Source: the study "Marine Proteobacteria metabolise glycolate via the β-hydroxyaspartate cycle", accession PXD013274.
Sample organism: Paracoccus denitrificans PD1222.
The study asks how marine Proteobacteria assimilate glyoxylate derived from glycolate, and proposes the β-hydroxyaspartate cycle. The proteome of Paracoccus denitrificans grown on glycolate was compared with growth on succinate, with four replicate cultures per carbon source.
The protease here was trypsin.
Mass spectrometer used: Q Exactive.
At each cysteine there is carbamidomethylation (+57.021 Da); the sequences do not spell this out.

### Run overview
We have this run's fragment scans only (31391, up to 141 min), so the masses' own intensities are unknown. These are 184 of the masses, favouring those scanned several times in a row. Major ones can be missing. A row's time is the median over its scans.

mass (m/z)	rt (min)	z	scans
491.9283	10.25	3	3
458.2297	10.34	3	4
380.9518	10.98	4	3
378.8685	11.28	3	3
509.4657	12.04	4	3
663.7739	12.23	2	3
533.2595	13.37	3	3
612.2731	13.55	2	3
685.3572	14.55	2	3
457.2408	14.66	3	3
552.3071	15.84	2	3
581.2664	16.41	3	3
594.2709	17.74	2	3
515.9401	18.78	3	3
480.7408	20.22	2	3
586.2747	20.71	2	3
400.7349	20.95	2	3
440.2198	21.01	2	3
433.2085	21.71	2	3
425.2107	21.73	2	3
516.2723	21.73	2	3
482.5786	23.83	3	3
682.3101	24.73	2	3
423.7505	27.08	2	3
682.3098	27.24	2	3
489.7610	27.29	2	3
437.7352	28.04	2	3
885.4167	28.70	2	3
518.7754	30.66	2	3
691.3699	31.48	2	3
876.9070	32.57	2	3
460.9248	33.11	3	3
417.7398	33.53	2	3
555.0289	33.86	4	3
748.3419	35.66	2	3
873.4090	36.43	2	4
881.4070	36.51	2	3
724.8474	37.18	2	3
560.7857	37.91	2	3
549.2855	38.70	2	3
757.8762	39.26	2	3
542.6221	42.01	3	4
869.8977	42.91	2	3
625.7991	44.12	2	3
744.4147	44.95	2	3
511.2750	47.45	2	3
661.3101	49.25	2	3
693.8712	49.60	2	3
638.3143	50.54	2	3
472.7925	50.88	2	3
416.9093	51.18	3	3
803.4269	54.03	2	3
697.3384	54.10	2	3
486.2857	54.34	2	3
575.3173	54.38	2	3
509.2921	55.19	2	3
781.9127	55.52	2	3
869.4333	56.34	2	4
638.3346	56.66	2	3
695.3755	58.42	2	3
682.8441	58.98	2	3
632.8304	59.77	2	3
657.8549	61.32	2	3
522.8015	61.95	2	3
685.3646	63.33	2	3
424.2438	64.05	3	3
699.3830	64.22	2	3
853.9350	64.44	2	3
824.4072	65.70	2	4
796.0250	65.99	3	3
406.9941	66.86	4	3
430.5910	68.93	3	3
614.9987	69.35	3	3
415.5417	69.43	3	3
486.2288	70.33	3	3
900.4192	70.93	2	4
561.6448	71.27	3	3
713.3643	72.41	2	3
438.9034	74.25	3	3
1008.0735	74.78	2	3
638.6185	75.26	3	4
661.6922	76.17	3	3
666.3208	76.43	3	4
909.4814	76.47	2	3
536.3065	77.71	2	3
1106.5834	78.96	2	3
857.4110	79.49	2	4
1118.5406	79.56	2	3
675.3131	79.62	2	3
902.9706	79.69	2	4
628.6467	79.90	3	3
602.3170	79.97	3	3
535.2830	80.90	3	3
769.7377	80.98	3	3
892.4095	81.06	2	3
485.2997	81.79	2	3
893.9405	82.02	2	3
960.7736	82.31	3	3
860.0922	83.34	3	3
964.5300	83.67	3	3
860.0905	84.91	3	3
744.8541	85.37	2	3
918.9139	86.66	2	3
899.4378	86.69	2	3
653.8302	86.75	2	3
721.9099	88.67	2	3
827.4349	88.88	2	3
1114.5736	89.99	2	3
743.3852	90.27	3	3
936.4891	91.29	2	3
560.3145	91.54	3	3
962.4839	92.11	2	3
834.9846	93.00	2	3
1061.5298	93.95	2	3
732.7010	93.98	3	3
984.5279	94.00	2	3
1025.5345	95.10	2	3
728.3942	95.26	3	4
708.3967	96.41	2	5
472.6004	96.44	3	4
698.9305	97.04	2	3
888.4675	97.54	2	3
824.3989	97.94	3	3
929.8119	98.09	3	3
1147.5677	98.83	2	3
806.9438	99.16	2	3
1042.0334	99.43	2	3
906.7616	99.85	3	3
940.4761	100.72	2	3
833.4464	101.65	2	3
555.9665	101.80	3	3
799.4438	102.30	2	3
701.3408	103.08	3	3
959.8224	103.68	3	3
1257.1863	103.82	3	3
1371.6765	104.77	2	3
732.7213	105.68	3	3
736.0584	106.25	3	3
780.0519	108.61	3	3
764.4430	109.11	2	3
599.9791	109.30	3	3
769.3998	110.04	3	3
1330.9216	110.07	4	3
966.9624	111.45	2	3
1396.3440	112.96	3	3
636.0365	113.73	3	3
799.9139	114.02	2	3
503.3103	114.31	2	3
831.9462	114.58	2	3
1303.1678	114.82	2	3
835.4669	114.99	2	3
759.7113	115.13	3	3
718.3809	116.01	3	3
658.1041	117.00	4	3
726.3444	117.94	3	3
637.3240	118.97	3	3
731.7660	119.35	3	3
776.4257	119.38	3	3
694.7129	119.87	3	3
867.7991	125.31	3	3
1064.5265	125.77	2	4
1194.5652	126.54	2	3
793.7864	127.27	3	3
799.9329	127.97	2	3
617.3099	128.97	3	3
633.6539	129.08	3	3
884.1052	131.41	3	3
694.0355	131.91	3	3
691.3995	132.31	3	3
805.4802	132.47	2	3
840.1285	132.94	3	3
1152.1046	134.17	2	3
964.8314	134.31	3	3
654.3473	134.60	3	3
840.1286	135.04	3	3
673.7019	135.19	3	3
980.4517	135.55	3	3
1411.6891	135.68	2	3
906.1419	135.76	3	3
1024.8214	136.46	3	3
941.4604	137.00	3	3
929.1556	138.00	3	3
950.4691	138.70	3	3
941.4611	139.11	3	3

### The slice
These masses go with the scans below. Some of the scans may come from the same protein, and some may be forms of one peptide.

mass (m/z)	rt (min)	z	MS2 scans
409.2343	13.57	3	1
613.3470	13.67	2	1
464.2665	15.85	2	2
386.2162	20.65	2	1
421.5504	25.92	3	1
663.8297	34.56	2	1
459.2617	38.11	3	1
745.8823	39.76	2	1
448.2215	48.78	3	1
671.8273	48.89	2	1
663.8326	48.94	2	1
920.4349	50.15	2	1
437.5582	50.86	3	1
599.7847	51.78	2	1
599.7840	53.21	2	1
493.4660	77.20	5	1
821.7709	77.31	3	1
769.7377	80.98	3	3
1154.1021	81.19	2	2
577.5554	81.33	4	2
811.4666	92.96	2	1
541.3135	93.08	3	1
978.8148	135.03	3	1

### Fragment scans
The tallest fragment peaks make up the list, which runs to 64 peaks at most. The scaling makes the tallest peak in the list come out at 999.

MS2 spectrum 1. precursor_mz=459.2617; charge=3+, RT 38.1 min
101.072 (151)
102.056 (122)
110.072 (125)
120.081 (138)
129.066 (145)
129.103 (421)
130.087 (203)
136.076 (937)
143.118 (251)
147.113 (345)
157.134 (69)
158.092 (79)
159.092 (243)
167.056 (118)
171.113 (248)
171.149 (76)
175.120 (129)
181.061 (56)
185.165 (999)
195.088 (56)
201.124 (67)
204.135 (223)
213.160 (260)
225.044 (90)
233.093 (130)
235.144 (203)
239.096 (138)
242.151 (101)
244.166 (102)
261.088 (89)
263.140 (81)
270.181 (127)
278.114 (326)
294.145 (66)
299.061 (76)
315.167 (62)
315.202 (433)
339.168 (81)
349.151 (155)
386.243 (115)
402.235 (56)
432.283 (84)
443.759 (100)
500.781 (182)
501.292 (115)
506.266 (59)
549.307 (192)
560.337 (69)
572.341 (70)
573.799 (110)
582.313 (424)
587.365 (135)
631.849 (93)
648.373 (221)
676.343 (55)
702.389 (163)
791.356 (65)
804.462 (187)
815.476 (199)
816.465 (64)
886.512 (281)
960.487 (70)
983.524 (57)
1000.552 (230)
Fragment matches:
147.113 → y1 +K
204.135 → y2 +G
587.365 → y5 +RVQ
702.389 → y6 +D
815.476 → y7 +L
886.512 → y8 +A
443.759 → y8²⁺
1000.552 → y9 +N
500.781 → y9²⁺
582.313 → y10²⁺ +Y
631.849 → y11²⁺ +V
213.160 → b2 +IV
129.103 → y1-H2O
130.087 → y1-NH3
315.167 → y3-NH3
983.524 → y9-NH3
573.799 → y10-NH3²⁺
185.165 → a2
235.144 → internal VY-CO
263.140 → internal VY
278.114 → internal YN
349.151 → internal YNA
101.072 → Imm-Q
136.076 → Imm-Y
Best candidate: IVYNALDRVQGK (firm)
Source protein: Small ribosomal subunit protein uS7 (rpsG, A1B022)
Probably co-isolated: LGVVYAPAK, charge 2, m/z 459.28; its peaks: b2 171.113, b3 270.181, y3 315.202, y4 386.243, y5 549.307, y6 648.373, y8 804.462

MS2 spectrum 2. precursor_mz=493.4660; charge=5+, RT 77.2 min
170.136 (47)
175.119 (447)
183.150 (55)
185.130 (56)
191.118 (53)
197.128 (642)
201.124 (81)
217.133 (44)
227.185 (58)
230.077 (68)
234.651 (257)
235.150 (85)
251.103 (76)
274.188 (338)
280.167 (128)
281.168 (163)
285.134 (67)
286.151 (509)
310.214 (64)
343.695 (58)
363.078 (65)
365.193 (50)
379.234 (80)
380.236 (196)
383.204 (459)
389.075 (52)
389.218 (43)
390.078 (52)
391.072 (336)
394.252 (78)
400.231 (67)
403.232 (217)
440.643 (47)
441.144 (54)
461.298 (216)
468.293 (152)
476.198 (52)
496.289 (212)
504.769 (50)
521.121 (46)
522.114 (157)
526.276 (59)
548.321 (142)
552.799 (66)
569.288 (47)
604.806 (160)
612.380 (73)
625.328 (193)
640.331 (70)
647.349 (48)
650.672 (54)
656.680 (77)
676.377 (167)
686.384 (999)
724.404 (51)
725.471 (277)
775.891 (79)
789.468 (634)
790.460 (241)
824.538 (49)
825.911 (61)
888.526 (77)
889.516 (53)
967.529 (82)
Fragment matches:
175.119 → y1 +R
274.188 → y2 +V
403.232 → y3 +E
686.384 → y6 +PSV
343.695 → y6²⁺
656.680 → y17³⁺
286.151 → b2 +RE
383.204 → b3 +P
496.289 → b4 +I
625.328 → b5 +E
724.404 → b6 +V
504.769 → b8²⁺ +FH
569.288 → b9²⁺ +E
604.806 → b10²⁺ +A
775.891 → b13²⁺ +LDN
365.193 → b3-H2O
468.293 → a4
185.130 → internal AL
230.077 → internal DN
285.134 → internal FH
Best candidate: REPIEVFHEALDNVKPSVEVR (firm)
Source protein: Small ribosomal subunit protein uS7 (rpsG, A1B022)

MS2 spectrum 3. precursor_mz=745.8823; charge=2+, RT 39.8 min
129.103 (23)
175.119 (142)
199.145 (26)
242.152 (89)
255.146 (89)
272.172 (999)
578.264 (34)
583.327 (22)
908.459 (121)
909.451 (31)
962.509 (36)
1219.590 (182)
Fragment matches:
175.119 → y1 +R
272.172 → y2 +P
583.327 → y5 +PVD
962.509 → y8 +LHE
908.459 → b9
1219.590 → b12 +PVD
255.146 → y2-NH3
Best candidate: GEGTAILHEPVDPR (good)
Source protein: Transcriptional regulator, XRE family (Pden_0485, A1AZA3)

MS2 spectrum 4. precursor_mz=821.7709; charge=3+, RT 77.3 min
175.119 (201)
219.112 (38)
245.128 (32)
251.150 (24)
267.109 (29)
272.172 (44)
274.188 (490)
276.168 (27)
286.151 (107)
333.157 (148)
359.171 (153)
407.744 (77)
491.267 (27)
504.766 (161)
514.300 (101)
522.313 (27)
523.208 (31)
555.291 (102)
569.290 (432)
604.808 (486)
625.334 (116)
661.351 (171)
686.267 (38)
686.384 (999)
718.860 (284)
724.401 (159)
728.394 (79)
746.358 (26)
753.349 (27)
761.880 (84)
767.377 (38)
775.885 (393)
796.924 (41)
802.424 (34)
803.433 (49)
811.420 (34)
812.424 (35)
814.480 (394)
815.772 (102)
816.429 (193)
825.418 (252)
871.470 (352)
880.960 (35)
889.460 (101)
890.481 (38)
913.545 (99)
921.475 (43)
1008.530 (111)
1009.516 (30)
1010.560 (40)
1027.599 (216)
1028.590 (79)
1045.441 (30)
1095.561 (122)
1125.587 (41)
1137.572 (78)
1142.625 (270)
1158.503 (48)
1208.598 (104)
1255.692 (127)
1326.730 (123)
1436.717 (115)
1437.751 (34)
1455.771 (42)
The same neutral mass as scan 2, at another charge and at about the same time. The peaks in common include that scan's b6, b8²⁺, b9²⁺, b10²⁺, b13²⁺, y1, y2 and y6.
Fragment matches:
175.119 → y1 +R
274.188 → y2 +V
686.384 → y6
814.480 → y7 +K
407.744 → y7²⁺
913.545 → y8 +V
1027.599 → y9 +N
514.300 → y9²⁺
1142.625 → y10 +D
1255.692 → y11 +L
1326.730 → y12 +A
1455.771 → y13 +E
728.394 → y13²⁺
796.924 → y14²⁺ +H
286.151 → b2 +RE
625.334 → b5 +PIE
724.401 → b6 +V
871.470 → b7 +F
1008.530 → b8 +H
504.766 → b8²⁺
1137.572 → b9 +E
569.290 → b9²⁺
1208.598 → b10 +A
604.808 → b10²⁺
661.351 → b11²⁺ +L
1436.717 → b12 +D
718.860 → b12²⁺
775.885 → b13²⁺ +N
825.418 → b14²⁺ +V
889.460 → b15²⁺ +K
1095.561 → b19²⁺
1010.560 → y9-NH3
1125.587 → y10-NH3
767.377 → b13-NH3²⁺
880.960 → b15-NH3²⁺
815.772 → precursor-H2O³⁺
267.109 → internal HE
Best candidate: REPIEVFHEALDNVKPSVEVR (firm)
Source protein: Small ribosomal subunit protein uS7 (rpsG, A1B022)

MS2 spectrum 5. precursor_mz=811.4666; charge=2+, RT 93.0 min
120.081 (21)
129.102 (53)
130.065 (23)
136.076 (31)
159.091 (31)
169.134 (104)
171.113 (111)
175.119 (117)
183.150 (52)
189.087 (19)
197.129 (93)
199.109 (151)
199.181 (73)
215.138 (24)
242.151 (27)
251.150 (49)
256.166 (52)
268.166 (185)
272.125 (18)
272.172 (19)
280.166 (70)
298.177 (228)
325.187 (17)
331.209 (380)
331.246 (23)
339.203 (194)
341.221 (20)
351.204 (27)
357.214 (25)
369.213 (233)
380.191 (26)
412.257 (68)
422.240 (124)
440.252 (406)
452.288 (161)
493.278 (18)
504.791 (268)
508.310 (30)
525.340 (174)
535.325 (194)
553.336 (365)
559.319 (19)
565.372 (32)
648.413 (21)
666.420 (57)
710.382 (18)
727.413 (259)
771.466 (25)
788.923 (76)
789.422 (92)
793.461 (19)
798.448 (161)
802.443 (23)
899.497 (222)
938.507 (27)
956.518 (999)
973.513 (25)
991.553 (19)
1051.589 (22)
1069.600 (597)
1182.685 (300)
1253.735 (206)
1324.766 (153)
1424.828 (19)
Fragment matches:
175.119 → y1 +R
331.209 → y3 +GV
559.319 → y5 +LD
727.413 → y7 +PA
798.448 → y8 +A
899.497 → y9 +T
956.518 → y10 +G
1069.600 → y11 +I
1182.685 → y12 +L
1253.735 → y13 +A
1324.766 → y14 +A
199.109 → b2 +TP
298.177 → b3 +V
369.213 → b4 +A
440.252 → b5 +A
553.336 → b6 +L
666.420 → b7 +I
710.382 → y7-NH3
938.507 → y10-H2O
1051.589 → y11-H2O
280.166 → b3-H2O
351.204 → b4-H2O
422.240 → b5-H2O
535.325 → b6-H2O
648.413 → b7-H2O
171.113 → a2
341.221 → a4
412.257 → a5
525.340 → a6
169.134 → internal PV-CO
197.129 → internal PV
242.151 → internal VAA
256.166 → internal AAL
268.166 → internal PVA
272.125 → internal DGV
339.203 → internal PVAA
452.288 → internal PVAAL
565.372 → internal PVAALI
Best candidate: TPVAALIGTAPALDGVR (firm)
Source protein: Thioredoxin reductase (Pden_1423, A1B1Y0)

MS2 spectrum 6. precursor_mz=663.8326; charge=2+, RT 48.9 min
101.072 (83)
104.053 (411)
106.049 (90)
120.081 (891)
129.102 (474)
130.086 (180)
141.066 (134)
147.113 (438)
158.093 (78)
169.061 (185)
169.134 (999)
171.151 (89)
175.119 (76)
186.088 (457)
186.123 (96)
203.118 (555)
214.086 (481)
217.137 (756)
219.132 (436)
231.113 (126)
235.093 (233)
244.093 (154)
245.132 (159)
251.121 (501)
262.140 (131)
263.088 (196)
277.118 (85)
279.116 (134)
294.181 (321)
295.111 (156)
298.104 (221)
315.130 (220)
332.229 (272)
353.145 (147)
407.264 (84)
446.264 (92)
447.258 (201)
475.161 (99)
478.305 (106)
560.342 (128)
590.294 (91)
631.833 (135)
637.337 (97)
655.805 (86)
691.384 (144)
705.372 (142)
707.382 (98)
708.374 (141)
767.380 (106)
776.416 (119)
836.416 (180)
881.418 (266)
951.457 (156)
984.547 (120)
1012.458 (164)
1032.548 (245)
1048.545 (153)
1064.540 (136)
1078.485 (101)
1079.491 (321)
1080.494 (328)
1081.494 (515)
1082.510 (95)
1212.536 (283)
Fragment matches:
147.113 → y1 +K
332.229 → y3 +GK
447.258 → y4 +D
560.342 → y5 +I
691.384 → y6 +M
1032.548 → y9 +NNL
590.294 → y10²⁺ +M[Oxidation]
295.111 → b2 +FM[Oxidation]
129.102 → y1-H2O
130.086 → y1-NH3
231.113 → b2-CH4SO
631.833 → precursor-CH4SO²⁺
104.053 → Imm-M
120.081 → Imm-F
Best candidate: FM[Oxidation]NNLMIDGKK (tentative) / FMNNLM[Oxidation]IDGKK (tentative)
Source protein: Small ribosomal subunit protein uS7 (rpsG, A1B022)
Probably co-isolated: ANEMNCEAIFK, charge 2, m/z 663.79; its peaks: b2 186.088, y2 294.181, b3 315.130, y3 407.264, y4 478.305, y6 767.380, y7 881.418, y8 1012.458

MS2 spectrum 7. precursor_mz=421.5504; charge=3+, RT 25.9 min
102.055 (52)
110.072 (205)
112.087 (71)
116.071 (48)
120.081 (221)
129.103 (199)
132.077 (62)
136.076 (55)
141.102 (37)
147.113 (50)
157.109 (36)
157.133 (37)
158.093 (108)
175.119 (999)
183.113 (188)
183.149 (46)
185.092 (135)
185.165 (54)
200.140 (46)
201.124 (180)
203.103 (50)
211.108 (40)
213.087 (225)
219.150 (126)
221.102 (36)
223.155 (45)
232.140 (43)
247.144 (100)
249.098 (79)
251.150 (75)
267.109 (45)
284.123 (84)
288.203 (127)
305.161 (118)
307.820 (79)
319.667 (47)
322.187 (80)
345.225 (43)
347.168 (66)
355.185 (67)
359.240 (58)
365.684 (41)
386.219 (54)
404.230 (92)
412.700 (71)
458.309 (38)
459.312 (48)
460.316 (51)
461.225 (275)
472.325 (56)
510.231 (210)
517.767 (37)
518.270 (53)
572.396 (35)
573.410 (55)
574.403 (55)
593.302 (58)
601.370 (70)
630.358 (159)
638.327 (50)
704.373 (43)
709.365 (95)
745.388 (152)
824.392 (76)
Fragment matches:
175.119 → y1 +R
347.168 → y3 +GD
510.231 → y4 +Y
638.327 → y5 +K
319.667 → y5²⁺
709.365 → y6 +A
355.185 → y6²⁺
824.392 → y7 +D
412.700 → y7²⁺
461.225 → y8²⁺ +P
307.820 → y8³⁺
517.767 → y9²⁺ +L
157.109 → y1-H2O
158.093 → y1-NH3
211.108 → b2-H2O
102.055 → a1
201.124 → a2
284.123 → internal PDA
112.087 → Imm-R-NH3
136.076 → Imm-Y
Best candidate: EVLPDAKYGDR (firm)
Source protein: Small ribosomal subunit protein uS7 (rpsG, A1B022)

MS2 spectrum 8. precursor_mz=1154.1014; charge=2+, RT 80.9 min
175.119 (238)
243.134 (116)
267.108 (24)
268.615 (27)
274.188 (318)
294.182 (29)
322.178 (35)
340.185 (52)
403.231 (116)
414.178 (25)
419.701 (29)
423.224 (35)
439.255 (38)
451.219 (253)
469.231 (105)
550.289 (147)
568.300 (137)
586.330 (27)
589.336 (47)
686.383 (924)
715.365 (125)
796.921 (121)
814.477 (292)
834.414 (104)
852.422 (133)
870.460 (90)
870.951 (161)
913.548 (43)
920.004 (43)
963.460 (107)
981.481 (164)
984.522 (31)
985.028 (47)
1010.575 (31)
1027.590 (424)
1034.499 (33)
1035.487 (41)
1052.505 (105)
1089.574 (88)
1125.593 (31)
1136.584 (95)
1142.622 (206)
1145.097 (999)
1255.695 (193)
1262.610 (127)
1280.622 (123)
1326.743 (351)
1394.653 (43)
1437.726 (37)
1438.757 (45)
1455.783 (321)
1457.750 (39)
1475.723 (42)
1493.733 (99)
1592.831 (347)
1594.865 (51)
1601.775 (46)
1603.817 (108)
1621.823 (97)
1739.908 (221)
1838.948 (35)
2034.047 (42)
Compared with scan 4, this peptide measures about 156.10 Da lighter. The peaks in common include that scan's y7, y8, y9, y10, y11, y12, y13 and y14²⁺. Moved by the same mass: scan 4's b5 to 469.231 (b4 here), b6 to 568.300 (b5 here), b7 to 715.365 (b6 here), b8 to 852.422 (b7 here), b9 to 981.481 (b8 here).
Fragment matches:
175.119 → y1 +R
274.188 → y2 +V
403.231 → y3 +E
589.336 → y5 +SV
686.383 → y6 +P
814.477 → y7 +K
913.548 → y8 +V
1027.590 → y9 +N
1142.622 → y10 +D
1255.695 → y11 +L
1326.743 → y12 +A
1455.783 → y13 +E
1592.831 → y14 +H
796.921 → y14²⁺
1739.908 → y15 +F
870.460 → y15²⁺
1838.948 → y16 +V
920.004 → y16²⁺
984.522 → y17²⁺ +E
1089.574 → y19²⁺ +PI
340.185 → b3 +EPI
469.231 → b4 +E
568.300 → b5 +V
715.365 → b6 +F
852.422 → b7 +H
981.481 → b8 +E
1052.505 → b9 +A
1280.622 → b11 +LD
1394.653 → b12 +N
1493.733 → b13 +V
1621.823 → b14 +K
2034.047 → b18
1010.575 → y9-NH3
1125.593 → y10-NH3
1438.757 → y13-NH3
322.178 → b3-H2O
451.219 → b4-H2O
550.289 → b5-H2O
834.414 → b7-H2O
963.460 → b8-H2O
1034.499 → b9-H2O
1262.610 → b11-H2O
1475.723 → b13-H2O
1603.817 → b14-H2O
1145.097 → precursor-H2O²⁺
243.134 → internal IE
267.108 → internal HE
414.178 → internal FHE
439.255 → internal PIEV
985.028 → y17²⁺+i
Best candidate: EPIEVFHEALDNVKPSVEVR (firm)
Source protein: Small ribosomal subunit protein uS7 (rpsG, A1B022)

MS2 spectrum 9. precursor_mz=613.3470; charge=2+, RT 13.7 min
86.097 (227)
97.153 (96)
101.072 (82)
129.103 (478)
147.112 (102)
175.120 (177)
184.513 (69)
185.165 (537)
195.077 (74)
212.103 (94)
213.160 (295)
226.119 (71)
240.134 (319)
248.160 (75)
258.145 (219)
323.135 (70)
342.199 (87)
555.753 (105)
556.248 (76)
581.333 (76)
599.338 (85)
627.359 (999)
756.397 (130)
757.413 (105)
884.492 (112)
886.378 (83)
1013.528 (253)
Fragment matches:
175.120 → y1 +R
627.359 → y6
756.397 → y7 +E
884.492 → y8 +K
1013.528 → y9 +E
213.160 → b2 +VI
342.199 → b3 +E
599.338 → b5 +KE
581.333 → b5-H2O
185.165 → a2
226.119 → internal PGA
240.134 → internal EK-H2O
258.145 → internal EK
86.097 → Imm-L/I
101.072 → Imm-Q
Best candidate: VIEKEPGAVQR (firm)
Source protein: Transcriptional regulator, XRE family (Pden_0485, A1AZA3)

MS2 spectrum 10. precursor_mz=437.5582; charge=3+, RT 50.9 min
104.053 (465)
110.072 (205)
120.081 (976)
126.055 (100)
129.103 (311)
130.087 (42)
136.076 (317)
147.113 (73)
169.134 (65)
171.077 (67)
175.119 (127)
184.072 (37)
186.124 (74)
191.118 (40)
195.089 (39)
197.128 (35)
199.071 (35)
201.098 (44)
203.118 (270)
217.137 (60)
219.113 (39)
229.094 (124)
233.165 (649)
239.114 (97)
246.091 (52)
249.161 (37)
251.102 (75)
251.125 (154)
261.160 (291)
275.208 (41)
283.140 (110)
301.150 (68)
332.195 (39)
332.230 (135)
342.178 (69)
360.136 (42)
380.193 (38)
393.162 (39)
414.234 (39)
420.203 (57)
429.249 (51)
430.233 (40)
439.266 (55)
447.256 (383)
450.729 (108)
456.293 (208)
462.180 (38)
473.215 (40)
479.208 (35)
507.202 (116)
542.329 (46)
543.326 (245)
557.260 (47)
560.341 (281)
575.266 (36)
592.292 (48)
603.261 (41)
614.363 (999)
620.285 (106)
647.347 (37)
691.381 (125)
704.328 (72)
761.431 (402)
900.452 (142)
Fragment matches:
147.113 → y1 +K
275.208 → y2 +K
332.230 → y3 +G
447.256 → y4 +D
560.341 → y5 +I
691.381 → y6 +M
393.162 → b3 +FMN
507.202 → b4 +N
620.285 → b5 +L
129.103 → y1-H2O
130.087 → y1-NH3
429.249 → y4-H2O
430.233 → y4-NH3
542.329 → y5-H2O
603.261 → b5-NH3
251.125 → a2
479.208 → a4
592.292 → a5
301.150 → internal DGK
342.178 → internal NNL
360.136 → internal MNN
414.234 → internal IDGK
473.215 → internal MNNL
104.053 → Imm-M
120.081 → Imm-F
Best candidate: FMNNLMIDGKK (firm)
Source protein: Small ribosomal subunit protein uS7 (rpsG, A1B022)
Probably co-isolated: IFASPLAR, charge 2, m/z 437.76; its peaks: y1 175.119, b2 261.160, b3 332.195, y4 456.293, y5 543.326, y6 614.363, y7 761.431

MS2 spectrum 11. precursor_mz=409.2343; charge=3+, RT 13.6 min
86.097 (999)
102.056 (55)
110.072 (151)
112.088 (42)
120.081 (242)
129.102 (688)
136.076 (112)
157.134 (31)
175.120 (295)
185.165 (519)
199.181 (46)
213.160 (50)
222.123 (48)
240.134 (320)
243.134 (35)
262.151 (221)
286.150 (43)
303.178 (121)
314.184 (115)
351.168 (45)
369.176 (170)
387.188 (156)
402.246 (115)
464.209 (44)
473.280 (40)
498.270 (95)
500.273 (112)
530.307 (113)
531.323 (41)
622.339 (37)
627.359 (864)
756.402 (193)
Same neutral mass as scan 9, at another charge and at about the same time. Shared peaks include scan 9's b2, y1, y6 and y7.
Fragment matches:
175.120 → y1 +R
303.178 → y2 +Q
402.246 → y3 +V
473.280 → y4 +A
530.307 → y5 +G
627.359 → y6 +P
314.184 → y6²⁺
756.402 → y7 +E
213.160 → b2 +VI
286.150 → y2-NH3
498.270 → y9-H2O²⁺
185.165 → a2
243.134 → internal IE
369.176 → internal EKE-H2O
387.188 → internal EKE
500.273 → internal IEKE
86.097 → Imm-L/I
102.056 → Imm-E
112.088 → Imm-R-NH3
Best candidate: VIEKEPGAVQR (firm)
Source protein: Transcriptional regulator, XRE family (Pden_0485, A1AZA3)

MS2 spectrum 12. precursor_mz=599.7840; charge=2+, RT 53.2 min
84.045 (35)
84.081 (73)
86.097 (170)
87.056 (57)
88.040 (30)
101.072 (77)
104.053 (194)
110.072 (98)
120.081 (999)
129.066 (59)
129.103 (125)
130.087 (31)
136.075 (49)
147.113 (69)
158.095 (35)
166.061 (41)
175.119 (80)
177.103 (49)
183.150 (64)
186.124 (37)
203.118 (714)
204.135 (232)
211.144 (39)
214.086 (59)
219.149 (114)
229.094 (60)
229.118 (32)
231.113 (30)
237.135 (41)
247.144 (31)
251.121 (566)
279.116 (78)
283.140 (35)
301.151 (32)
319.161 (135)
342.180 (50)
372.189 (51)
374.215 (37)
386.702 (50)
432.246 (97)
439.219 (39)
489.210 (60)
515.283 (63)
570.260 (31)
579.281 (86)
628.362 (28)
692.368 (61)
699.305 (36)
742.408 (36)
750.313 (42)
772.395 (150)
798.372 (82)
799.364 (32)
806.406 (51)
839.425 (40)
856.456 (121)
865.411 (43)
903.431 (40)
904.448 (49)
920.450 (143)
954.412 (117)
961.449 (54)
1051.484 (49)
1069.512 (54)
Fragment matches:
147.113 → y1 +K
204.135 → y2 +G
319.161 → y3 +D
432.246 → y4 +I
579.281 → y5 +M[Oxidation]
692.368 → y6 +L
806.406 → y7 +N
920.450 → y8 +N
1051.484 → y9 +M
279.116 → b2 +FM
129.103 → y1-H2O
130.087 → y1-NH3
186.124 → y2-H2O
301.151 → y3-H2O
515.283 → y5-CH4SO
628.362 → y6-CH4SO
742.408 → y7-CH4SO
856.456 → y8-CH4SO
903.431 → y8-NH3
251.121 → a2
229.094 → internal NN
229.118 → internal ID
342.180 → internal NNL
489.210 → internal NNLM[Oxidation]
84.081 → Imm-K-NH3
86.097 → Imm-L/I
87.056 → Imm-N
88.040 → Imm-D
104.053 → Imm-M
120.081 → Imm-F
Best candidate: FMNNLM[Oxidation]IDGK (firm)
Source protein: Small ribosomal subunit protein uS7 (rpsG, A1B022)

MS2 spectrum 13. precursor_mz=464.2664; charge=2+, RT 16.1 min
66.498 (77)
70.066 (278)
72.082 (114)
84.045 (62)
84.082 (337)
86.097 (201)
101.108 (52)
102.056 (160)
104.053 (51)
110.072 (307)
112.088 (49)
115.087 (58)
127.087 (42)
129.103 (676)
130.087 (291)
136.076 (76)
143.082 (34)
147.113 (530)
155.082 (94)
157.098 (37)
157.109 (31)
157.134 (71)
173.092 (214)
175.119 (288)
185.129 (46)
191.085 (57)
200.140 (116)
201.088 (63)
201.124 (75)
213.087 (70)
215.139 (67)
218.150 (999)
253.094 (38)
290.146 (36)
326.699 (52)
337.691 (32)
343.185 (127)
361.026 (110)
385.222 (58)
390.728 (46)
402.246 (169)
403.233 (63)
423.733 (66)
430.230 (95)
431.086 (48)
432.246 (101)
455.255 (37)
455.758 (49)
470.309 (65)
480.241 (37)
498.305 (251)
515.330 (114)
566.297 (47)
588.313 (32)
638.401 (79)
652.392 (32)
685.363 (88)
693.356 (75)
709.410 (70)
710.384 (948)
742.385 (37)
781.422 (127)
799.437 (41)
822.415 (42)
Fragment matches:
147.113 → y1 +K
218.150 → y2 +A
430.230 → y4 +PD
385.222 → b3 +REV
498.305 → b4 +L
710.384 → b6 +PD
781.422 → b7 +A
129.103 → y1-H2O
130.087 → y1-NH3
200.140 → y2-H2O
201.124 → y2-NH3
693.356 → b6-NH3
470.309 → a4
455.758 → precursor-NH3²⁺
213.087 → internal PD
70.066 → Imm-P
72.082 → Imm-V
84.045 → Imm-E-H2O
84.082 → Imm-K-NH3
86.097 → Imm-L/I
101.108 → Imm-K
102.056 → Imm-E
112.088 → Imm-R-NH3
Best candidate: REVLPDAK (good)
Source protein: Small ribosomal subunit protein uS7 (rpsG, A1B022)

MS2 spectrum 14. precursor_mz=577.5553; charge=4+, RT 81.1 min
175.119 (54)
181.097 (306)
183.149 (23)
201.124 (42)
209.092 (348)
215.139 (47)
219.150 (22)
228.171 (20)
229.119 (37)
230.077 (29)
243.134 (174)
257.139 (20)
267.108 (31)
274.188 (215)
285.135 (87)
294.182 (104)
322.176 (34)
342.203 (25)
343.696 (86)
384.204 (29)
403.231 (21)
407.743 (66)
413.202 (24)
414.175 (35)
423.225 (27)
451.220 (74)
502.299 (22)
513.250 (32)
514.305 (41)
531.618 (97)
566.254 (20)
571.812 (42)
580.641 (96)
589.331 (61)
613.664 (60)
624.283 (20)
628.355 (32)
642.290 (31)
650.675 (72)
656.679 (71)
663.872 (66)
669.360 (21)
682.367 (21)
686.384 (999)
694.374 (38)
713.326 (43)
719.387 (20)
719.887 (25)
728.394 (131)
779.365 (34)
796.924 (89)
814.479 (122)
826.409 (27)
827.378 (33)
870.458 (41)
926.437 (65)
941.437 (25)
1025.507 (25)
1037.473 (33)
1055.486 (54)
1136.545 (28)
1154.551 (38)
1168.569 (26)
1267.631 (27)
Same neutral mass as scan 8, at another charge and at about the same time. Shared peaks include that scan's y1, y2, y3, y5, y6, y7, y14²⁺ and y15²⁺.
Fragment matches:
175.119 → y1 +R
274.188 → y2 +V
403.231 → y3 +E
502.299 → y4 +V
589.331 → y5 +S
686.384 → y6 +P
343.696 → y6²⁺
814.479 → y7 +K
407.743 → y7²⁺
571.812 → y10²⁺ +DNV
628.355 → y11²⁺ +L
663.872 → y12²⁺ +A
728.394 → y13²⁺ +E
796.924 → y14²⁺ +H
531.618 → y14³⁺
870.458 → y15²⁺ +F
580.641 → y15³⁺
613.664 → y16³⁺ +V
656.679 → y17³⁺ +E
694.374 → y18³⁺ +I
669.360 → y6-NH3
719.387 → y13-H2O²⁺
719.887 → y13-NH3²⁺
209.092 → b2-H2O
322.176 → b3-H2O
451.220 → b4-H2O
201.124 → internal EV-CO
215.139 → internal IE-CO
228.171 → internal VK
229.119 → internal EV
230.077 → internal DN
243.134 → internal IE
257.139 → internal FH-CO
267.108 → internal HE
285.135 → internal FH
342.203 → internal IEV
384.204 → internal VFH
413.202 → internal PSVE
414.175 → internal FHE
513.250 → internal EVFH
Best candidate: EPIEVFHEALDNVKPSVEVR (firm)
Source protein: Small ribosomal subunit protein uS7 (rpsG, A1B022)

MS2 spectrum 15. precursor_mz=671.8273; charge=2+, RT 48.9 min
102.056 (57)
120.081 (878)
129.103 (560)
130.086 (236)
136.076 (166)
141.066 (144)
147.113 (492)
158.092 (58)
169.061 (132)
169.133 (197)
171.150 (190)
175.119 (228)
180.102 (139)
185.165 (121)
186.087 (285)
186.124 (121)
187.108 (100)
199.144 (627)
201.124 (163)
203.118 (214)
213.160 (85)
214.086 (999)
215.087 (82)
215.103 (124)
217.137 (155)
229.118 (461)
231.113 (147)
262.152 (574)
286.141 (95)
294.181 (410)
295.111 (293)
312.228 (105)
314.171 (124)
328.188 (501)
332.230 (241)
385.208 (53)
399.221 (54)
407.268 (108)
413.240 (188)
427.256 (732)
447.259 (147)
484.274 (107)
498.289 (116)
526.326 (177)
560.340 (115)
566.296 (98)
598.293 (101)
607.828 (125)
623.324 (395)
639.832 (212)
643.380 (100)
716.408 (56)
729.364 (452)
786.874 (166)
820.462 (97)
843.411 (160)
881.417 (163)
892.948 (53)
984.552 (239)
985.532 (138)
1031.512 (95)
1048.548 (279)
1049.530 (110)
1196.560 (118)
Relative to scan 10, the neutral mass is about 31.99 Da heavier. The peaks in common include that scan's y1, y3, y4 and y5.
Fragment matches:
147.113 → y1 +K
332.230 → y3 +GK
447.259 → y4 +D
560.340 → y5 +I
820.462 → y7 +LM[Oxidation]
1048.548 → y9 +NN
598.293 → y10²⁺ +M[Oxidation]
295.111 → b2 +FM[Oxidation]
129.103 → y1-H2O
130.086 → y1-NH3
643.380 → y6-CH4SO
984.552 → y9-CH4SO
1031.512 → y9-NH3
566.296 → y10-CH4SO²⁺
231.113 → b2-CH4SO
639.832 → precursor-CH4SO²⁺
286.141 → internal IDG
120.081 → Imm-F
Best candidate: FM[Oxidation]NNLM[Oxidation]IDGKK (firm)
Source protein: Small ribosomal subunit protein uS7 (rpsG, A1B022)

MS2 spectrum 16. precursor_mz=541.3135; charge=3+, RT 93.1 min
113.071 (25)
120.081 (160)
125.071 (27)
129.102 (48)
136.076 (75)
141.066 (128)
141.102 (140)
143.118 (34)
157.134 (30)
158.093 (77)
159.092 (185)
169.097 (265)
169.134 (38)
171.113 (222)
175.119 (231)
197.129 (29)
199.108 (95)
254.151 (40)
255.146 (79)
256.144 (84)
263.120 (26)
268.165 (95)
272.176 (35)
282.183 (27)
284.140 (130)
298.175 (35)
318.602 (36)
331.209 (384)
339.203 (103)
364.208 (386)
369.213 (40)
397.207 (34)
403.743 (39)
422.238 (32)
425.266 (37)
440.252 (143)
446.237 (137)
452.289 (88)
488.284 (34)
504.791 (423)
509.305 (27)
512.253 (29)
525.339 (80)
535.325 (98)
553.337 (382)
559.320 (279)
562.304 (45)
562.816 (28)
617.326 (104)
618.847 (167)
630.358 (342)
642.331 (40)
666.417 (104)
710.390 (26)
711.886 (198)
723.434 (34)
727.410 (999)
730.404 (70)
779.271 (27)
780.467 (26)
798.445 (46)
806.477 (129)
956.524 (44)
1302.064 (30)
Same neutral mass as scan 5, at another charge and at about the same time. The peaks in common include that scan's b6, b7, y1, y3, y5, y7, y8 and y10.
Fragment matches:
175.119 → y1 +R
331.209 → y3 +GV
446.237 → y4 +D
559.320 → y5 +L
630.358 → y6 +A
727.410 → y7 +P
364.208 → y7²⁺
798.445 → y8 +A
956.524 → y10 +GT
199.108 → b2 +TP
298.175 → b3 +V
369.213 → b4 +A
440.252 → b5 +A
553.337 → b6 +L
666.417 → b7 +I
723.434 → b8 +G
158.093 → y1-NH3
710.390 → y7-NH3
618.847 → y13-NH3²⁺
422.238 → b5-H2O
535.325 → b6-H2O
806.477 → b9-H2O
171.113 → a2
525.339 → a6
141.102 → internal AP-CO
169.097 → internal AP
169.134 → internal PV-CO
197.129 → internal PV
268.165 → internal PVA
282.183 → internal PAL
339.203 → internal PVAA
397.207 → internal PALD
452.289 → internal PVAAL
Best candidate: TPVAALIGTAPALDGVR (firm)
Source protein: Thioredoxin reductase (Pden_1423, A1B1Y0)

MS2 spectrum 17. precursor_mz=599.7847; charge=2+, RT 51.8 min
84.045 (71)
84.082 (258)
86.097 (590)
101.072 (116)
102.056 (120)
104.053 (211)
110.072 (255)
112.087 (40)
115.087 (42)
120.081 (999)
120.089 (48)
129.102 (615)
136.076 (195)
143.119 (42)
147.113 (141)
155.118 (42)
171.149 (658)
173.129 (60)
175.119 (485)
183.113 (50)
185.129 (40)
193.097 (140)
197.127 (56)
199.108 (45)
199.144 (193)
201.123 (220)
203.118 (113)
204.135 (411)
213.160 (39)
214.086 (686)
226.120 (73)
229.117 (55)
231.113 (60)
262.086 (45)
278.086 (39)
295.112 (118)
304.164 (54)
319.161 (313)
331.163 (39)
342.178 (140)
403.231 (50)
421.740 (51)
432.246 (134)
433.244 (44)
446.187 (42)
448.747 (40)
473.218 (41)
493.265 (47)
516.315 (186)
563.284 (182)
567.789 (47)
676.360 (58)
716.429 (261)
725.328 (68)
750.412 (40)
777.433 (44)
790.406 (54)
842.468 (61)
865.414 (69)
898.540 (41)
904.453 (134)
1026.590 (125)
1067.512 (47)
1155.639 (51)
The same precursor as scan 12. A modification may sit on another residue here, which would move the fragments between the two sites. The peaks in common include that scan's y1, y2, y3 and y4.
Fragment matches:
147.113 → y1 +K
204.135 → y2 +G
319.161 → y3 +D
432.246 → y4 +I
563.284 → y5 +M
676.360 → y6 +L
790.406 → y7 +N
904.453 → y8 +N
295.112 → b2 +FM[Oxidation]
129.102 → y1-H2O
231.113 → b2-CH4SO
342.178 → internal NNL
473.218 → internal NNLM
84.082 → Imm-K-NH3
86.097 → Imm-L/I
104.053 → Imm-M
120.081 → Imm-F
Best candidate: FM[Oxidation]NNLMIDGK (firm)
Source protein: Small ribosomal subunit protein uS7 (rpsG, A1B022)

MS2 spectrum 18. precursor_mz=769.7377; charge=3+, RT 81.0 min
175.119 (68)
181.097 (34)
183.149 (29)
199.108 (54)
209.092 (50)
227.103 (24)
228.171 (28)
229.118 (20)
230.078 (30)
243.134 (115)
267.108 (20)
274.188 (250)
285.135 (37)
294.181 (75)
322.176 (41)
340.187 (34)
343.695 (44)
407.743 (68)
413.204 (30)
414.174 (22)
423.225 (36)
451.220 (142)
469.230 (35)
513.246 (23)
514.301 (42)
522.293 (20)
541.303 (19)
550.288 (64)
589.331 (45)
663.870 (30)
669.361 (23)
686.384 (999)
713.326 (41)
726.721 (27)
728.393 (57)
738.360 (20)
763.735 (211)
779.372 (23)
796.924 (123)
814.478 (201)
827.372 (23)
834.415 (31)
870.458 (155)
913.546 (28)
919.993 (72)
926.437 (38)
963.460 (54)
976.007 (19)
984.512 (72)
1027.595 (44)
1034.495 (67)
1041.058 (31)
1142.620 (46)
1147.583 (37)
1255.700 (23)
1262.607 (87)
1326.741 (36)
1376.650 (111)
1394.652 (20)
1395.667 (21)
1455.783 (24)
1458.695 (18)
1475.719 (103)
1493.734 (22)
Same neutral mass as scan 14, in a different charge state and at about the same time. Recurring here: that scan's y6, y6²⁺, y7, y7²⁺, y12²⁺, y13²⁺, y14²⁺ and y15²⁺.
Fragment matches:
175.119 → y1 +R
274.188 → y2 +V
589.331 → y5 +SVE
686.384 → y6 +P
343.695 → y6²⁺
814.478 → y7 +K
407.743 → y7²⁺
913.546 → y8 +V
1027.595 → y9 +N
514.301 → y9²⁺
1142.620 → y10 +D
1255.700 → y11 +L
1326.741 → y12 +A
663.870 → y12²⁺
1455.783 → y13 +E
728.393 → y13²⁺
796.924 → y14²⁺ +H
870.458 → y15²⁺ +F
919.993 → y16²⁺ +V
984.512 → y17²⁺ +E
1041.058 → y18²⁺ +I
726.721 → y19³⁺ +P
227.103 → b2 +EP
340.187 → b3 +I
469.230 → b4 +E
1394.652 → b12
1493.734 → b13 +V
669.361 → y6-NH3
976.007 → y17-NH3²⁺
209.092 → b2-H2O
322.176 → b3-H2O
451.220 → b4-H2O
550.288 → b5-H2O
834.415 → b7-H2O
963.460 → b8-H2O
1034.495 → b9-H2O
1147.583 → b10-H2O
1262.607 → b11-H2O
1376.650 → b12-H2O
1475.719 → b13-H2O
738.360 → b13-H2O²⁺
199.108 → a2
763.735 → precursor-H2O³⁺
228.171 → internal VK
229.118 → internal EV
230.078 → internal DN
243.134 → internal IE
267.108 → internal HE
285.135 → internal FH
413.204 → internal PSVE
414.174 → internal FHE
513.246 → internal EVFH
1395.667 → b12+i
Best candidate: EPIEVFHEALDNVKPSVEVR (firm)
Source protein: Small ribosomal subunit protein uS7 (rpsG, A1B022)

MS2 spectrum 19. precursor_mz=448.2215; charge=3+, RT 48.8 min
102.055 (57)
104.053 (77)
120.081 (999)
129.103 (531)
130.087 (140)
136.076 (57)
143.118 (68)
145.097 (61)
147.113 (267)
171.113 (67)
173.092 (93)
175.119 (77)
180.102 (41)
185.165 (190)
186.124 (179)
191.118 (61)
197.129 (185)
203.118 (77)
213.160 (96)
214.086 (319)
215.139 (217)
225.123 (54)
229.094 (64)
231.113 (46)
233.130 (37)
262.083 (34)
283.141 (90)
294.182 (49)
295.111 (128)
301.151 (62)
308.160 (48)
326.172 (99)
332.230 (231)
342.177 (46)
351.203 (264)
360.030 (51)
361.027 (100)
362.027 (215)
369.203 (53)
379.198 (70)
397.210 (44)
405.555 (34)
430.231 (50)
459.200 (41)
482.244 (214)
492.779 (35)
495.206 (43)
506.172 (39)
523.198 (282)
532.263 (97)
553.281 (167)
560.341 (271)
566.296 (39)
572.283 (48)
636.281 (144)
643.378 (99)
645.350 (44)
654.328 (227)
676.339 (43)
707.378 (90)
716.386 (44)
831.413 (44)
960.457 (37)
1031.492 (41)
Same neutral mass as scan 15, in a different charge state and at about the same time. The peaks in common include that scan's b2, y1, y3 and y5.
Fragment matches:
147.113 → y1 +K
332.230 → y3 +GK
560.341 → y5 +ID
707.378 → y6 +M[Oxidation]
295.111 → b2 +FM[Oxidation]
523.198 → b4 +NN
636.281 → b5 +L
129.103 → y1-H2O
130.087 → y1-NH3
430.231 → y4-NH3
643.378 → y6-CH4SO
231.113 → b2-CH4SO
459.200 → b4-CH4SO
506.172 → b4-NH3
572.283 → b5-CH4SO
495.206 → a4
301.151 → internal DGK
342.177 → internal NNL
104.053 → Imm-M
120.081 → Imm-F
Best candidate: FM[Oxidation]NNLM[Oxidation]IDGKK (firm)
Source protein: Small ribosomal subunit protein uS7 (rpsG, A1B022)
Probably co-isolated: VLVAEDALYGHR, charge 3, m/z 448.24; its peaks: y1 175.119, b2 213.160, y4 532.263, y5 645.350, y6 716.386, y7 831.413, y8 960.457, y9 1031.492

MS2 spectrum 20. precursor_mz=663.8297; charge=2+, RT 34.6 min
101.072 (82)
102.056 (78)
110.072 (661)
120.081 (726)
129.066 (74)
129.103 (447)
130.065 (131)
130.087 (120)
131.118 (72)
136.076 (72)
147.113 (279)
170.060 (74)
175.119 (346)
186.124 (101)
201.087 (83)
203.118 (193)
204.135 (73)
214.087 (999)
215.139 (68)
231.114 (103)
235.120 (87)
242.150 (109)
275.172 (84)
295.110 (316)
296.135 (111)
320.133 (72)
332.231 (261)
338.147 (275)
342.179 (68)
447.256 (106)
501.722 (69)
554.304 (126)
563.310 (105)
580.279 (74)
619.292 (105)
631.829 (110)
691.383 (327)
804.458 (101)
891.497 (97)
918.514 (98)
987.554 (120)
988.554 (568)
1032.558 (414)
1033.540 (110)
Against scan 15, this peptide measures about 16.00 Da lighter. Recurring here: that scan's b2, y1, y3 and y4. Moved by the same mass: scan 15's y7 to 804.458, y9 to 1032.558.
Fragment matches:
147.113 → y1 +K
332.231 → y3 +GK
447.256 → y4 +D
691.383 → y6 +MI
804.458 → y7 +L
918.514 → y8 +N
1032.558 → y9 +N
295.110 → b2 +FM[Oxidation]
129.103 → y1-H2O
130.087 → y1-NH3
231.114 → b2-CH4SO
631.829 → precursor-CH4SO²⁺
342.179 → internal NNL
120.081 → Imm-F
Best candidate: FM[Oxidation]NNLMIDGKK (firm)
Source protein: Small ribosomal subunit protein uS7 (rpsG, A1B022)

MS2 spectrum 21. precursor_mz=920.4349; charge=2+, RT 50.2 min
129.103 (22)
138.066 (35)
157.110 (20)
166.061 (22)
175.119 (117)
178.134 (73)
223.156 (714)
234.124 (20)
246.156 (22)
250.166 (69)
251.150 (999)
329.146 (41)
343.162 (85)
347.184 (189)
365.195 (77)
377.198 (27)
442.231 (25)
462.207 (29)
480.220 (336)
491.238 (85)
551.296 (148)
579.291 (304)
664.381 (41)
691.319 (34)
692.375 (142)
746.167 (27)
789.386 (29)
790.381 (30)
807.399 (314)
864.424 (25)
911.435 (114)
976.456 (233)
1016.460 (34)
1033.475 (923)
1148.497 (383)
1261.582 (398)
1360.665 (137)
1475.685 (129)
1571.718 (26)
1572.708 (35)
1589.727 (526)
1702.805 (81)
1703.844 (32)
Fragment matches:
175.119 → y1 +R
246.156 → y2 +A
377.198 → y3 +M
491.238 → y4 +N
691.319 → y6 +AE
976.456 → y9 +PST
1033.475 → y10 +G
1148.497 → y11 +D
1261.582 → y12 +L
1360.665 → y13 +V
1475.685 → y14 +D
1589.727 → y15 +N
1702.805 → y16 +L
251.150 → b2 +HL
365.195 → b3 +N
480.220 → b4 +D
579.291 → b5 +V
692.375 → b6 +L
807.399 → b7 +D
864.424 → b8 +G
157.110 → y1-H2O
1016.460 → y10-NH3
1571.718 → y15-H2O
1572.708 → y15-NH3
347.184 → b3-H2O
462.207 → b4-H2O
789.386 → b7-H2O
790.381 → b7-NH3
223.156 → a2
551.296 → a5
664.381 → a6
911.435 → precursor-H2O²⁺
329.146 → internal NDV
343.162 → internal LND
442.231 → internal LNDV
Best candidate: HLNDVLDGPSTAENMAR (firm)
Source protein: 6-carboxy-5,6,7,8-tetrahydropterin synthase (Pden_4184, A1B9Q4)

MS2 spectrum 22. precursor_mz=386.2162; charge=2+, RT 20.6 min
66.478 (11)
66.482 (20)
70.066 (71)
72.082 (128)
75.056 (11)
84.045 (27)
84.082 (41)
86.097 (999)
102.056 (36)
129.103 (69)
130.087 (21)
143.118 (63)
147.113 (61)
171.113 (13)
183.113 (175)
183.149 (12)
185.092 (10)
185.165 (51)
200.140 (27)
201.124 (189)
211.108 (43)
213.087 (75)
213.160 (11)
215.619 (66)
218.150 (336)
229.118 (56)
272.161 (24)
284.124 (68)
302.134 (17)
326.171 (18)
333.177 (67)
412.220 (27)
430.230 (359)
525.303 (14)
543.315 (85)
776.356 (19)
Relative to scan 13, the neutral mass is about 156.10 Da lighter. Recurring here: scan 13's y1, y2 and y4. Shifted by that mass: that scan's b3 to 229.118 (b2 here).
Fragment matches:
147.113 → y1 +K
218.150 → y2 +A
333.177 → y3 +D
430.230 → y4 +P
215.619 → y4²⁺
543.315 → y5 +L
272.161 → y5²⁺
229.118 → b2 +EV
129.103 → y1-H2O
130.087 → y1-NH3
200.140 → y2-H2O
412.220 → y4-H2O
525.303 → y5-H2O
211.108 → b2-H2O
102.056 → a1
201.124 → a2
185.092 → internal PD-CO
185.165 → internal VL-CO
213.087 → internal PD
213.160 → internal VL
284.124 → internal PDA
326.171 → internal LPD
70.066 → Imm-P
72.082 → Imm-V
84.045 → Imm-E-H2O
84.082 → Imm-K-NH3
86.097 → Imm-L/I
Best candidate: EVLPDAK (firm)
Source protein: Small ribosomal subunit protein uS7 (rpsG, A1B022)

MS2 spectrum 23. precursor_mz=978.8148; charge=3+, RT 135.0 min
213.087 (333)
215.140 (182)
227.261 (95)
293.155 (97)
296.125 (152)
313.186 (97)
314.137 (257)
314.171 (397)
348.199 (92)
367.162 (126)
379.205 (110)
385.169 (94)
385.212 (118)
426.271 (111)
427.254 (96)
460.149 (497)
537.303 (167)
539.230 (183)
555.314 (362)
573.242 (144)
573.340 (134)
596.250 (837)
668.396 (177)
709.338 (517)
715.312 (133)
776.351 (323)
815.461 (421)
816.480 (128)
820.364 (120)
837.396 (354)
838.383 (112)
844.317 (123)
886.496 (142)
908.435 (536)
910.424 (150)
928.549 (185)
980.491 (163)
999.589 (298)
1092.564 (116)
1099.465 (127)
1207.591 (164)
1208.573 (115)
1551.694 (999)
Fragment matches:
379.205 → y3 +TMK
539.230 → y4 +C
596.250 → y5 +G
709.338 → y6 +L
837.396 → y7 +Q
908.435 → y8 +A
1092.564 → y10 +LA
1207.591 → y11 +D
1551.694 → y14 +PSC
776.351 → y14²⁺
314.171 → b3 +EIA
427.254 → b4 +L
555.314 → b6 +AG
668.396 → b7 +L
815.461 → b8 +F
928.549 → b9 +L
999.589 → b10 +A
820.364 → y7-NH3
537.303 → b6-H2O
215.140 → a2
213.087 → internal PD
296.125 → internal PDT-H2O
313.186 → internal AQL
314.137 → internal PDT
385.169 → internal APDT
460.149 → internal PSCD
Best candidate: EIALAGLFLAPDTAPSCDLAAQLGCTMK (firm)
Source protein: Thioredoxin reductase (Pden_1423, A1B1Y0)

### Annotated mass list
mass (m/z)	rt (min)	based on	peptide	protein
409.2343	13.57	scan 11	VIEKEPGAVQR	Transcriptional regulator, XRE family (A1AZA3)
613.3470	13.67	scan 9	VIEKEPGAVQR	Transcriptional regulator, XRE family (A1AZA3)
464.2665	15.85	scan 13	REVLPDAK	rpsG
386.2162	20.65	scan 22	EVLPDAK	rpsG
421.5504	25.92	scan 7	EVLPDAKYGDR	rpsG
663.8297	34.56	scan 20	FM[Oxidation]NNLMIDGKK	rpsG
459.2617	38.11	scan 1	IVYNALDRVQGK	rpsG
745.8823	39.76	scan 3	GEGTAILHEPVDPR	Transcriptional regulator, XRE family (A1AZA3)
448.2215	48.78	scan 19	FM[Oxidation]NNLM[Oxidation]IDGKK	rpsG
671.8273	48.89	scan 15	FM[Oxidation]NNLM[Oxidation]IDGKK	rpsG
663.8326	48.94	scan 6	FM[Oxidation]NNLMIDGKK (site uncertain)	rpsG
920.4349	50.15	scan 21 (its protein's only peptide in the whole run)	HLNDVLDGPSTAENMAR	6-carboxy-5,6,7,8-tetrahydropterin synthase (A1B9Q4) (rests on one peptide)
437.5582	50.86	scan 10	FMNNLMIDGKK	rpsG
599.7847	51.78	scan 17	FM[Oxidation]NNLMIDGK	rpsG
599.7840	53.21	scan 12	FMNNLM[Oxidation]IDGK	rpsG
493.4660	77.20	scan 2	REPIEVFHEALDNVKPSVEVR	rpsG
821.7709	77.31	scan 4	REPIEVFHEALDNVKPSVEVR	rpsG
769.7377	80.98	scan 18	EPIEVFHEALDNVKPSVEVR	rpsG
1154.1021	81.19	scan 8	EPIEVFHEALDNVKPSVEVR	rpsG
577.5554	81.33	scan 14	EPIEVFHEALDNVKPSVEVR	rpsG
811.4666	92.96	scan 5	TPVAALIGTAPALDGVR	Thioredoxin reductase (A1B1Y0)
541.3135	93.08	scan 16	TPVAALIGTAPALDGVR	Thioredoxin reductase (A1B1Y0)
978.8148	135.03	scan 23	EIALAGLFLAPDTAPSCDLAAQLGCTMK	Thioredoxin reductase (A1B1Y0)

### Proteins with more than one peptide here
- Scans 1, 2, 4, 6, 7, 8, 10, 12, 13, 14, 15, 17, 18, 19, 20 and 22: 8 peptides of Small ribosomal subunit protein uS7 (rpsG, A1B022). These scans cover residues 10-21, 26-36, 42-53 and 56-76 of its 156 residues.
- Scans 3, 9 and 11: 2 peptides of Transcriptional regulator, XRE family (Pden_0485, A1AZA3). These scans cover residues 26-39 and 83-93 of its 97 residues.
- Scans 5, 16 and 23: 2 peptides of Thioredoxin reductase (Pden_1423, A1B1Y0). These scans cover residues 194-210 and 216-243 of its 305 residues.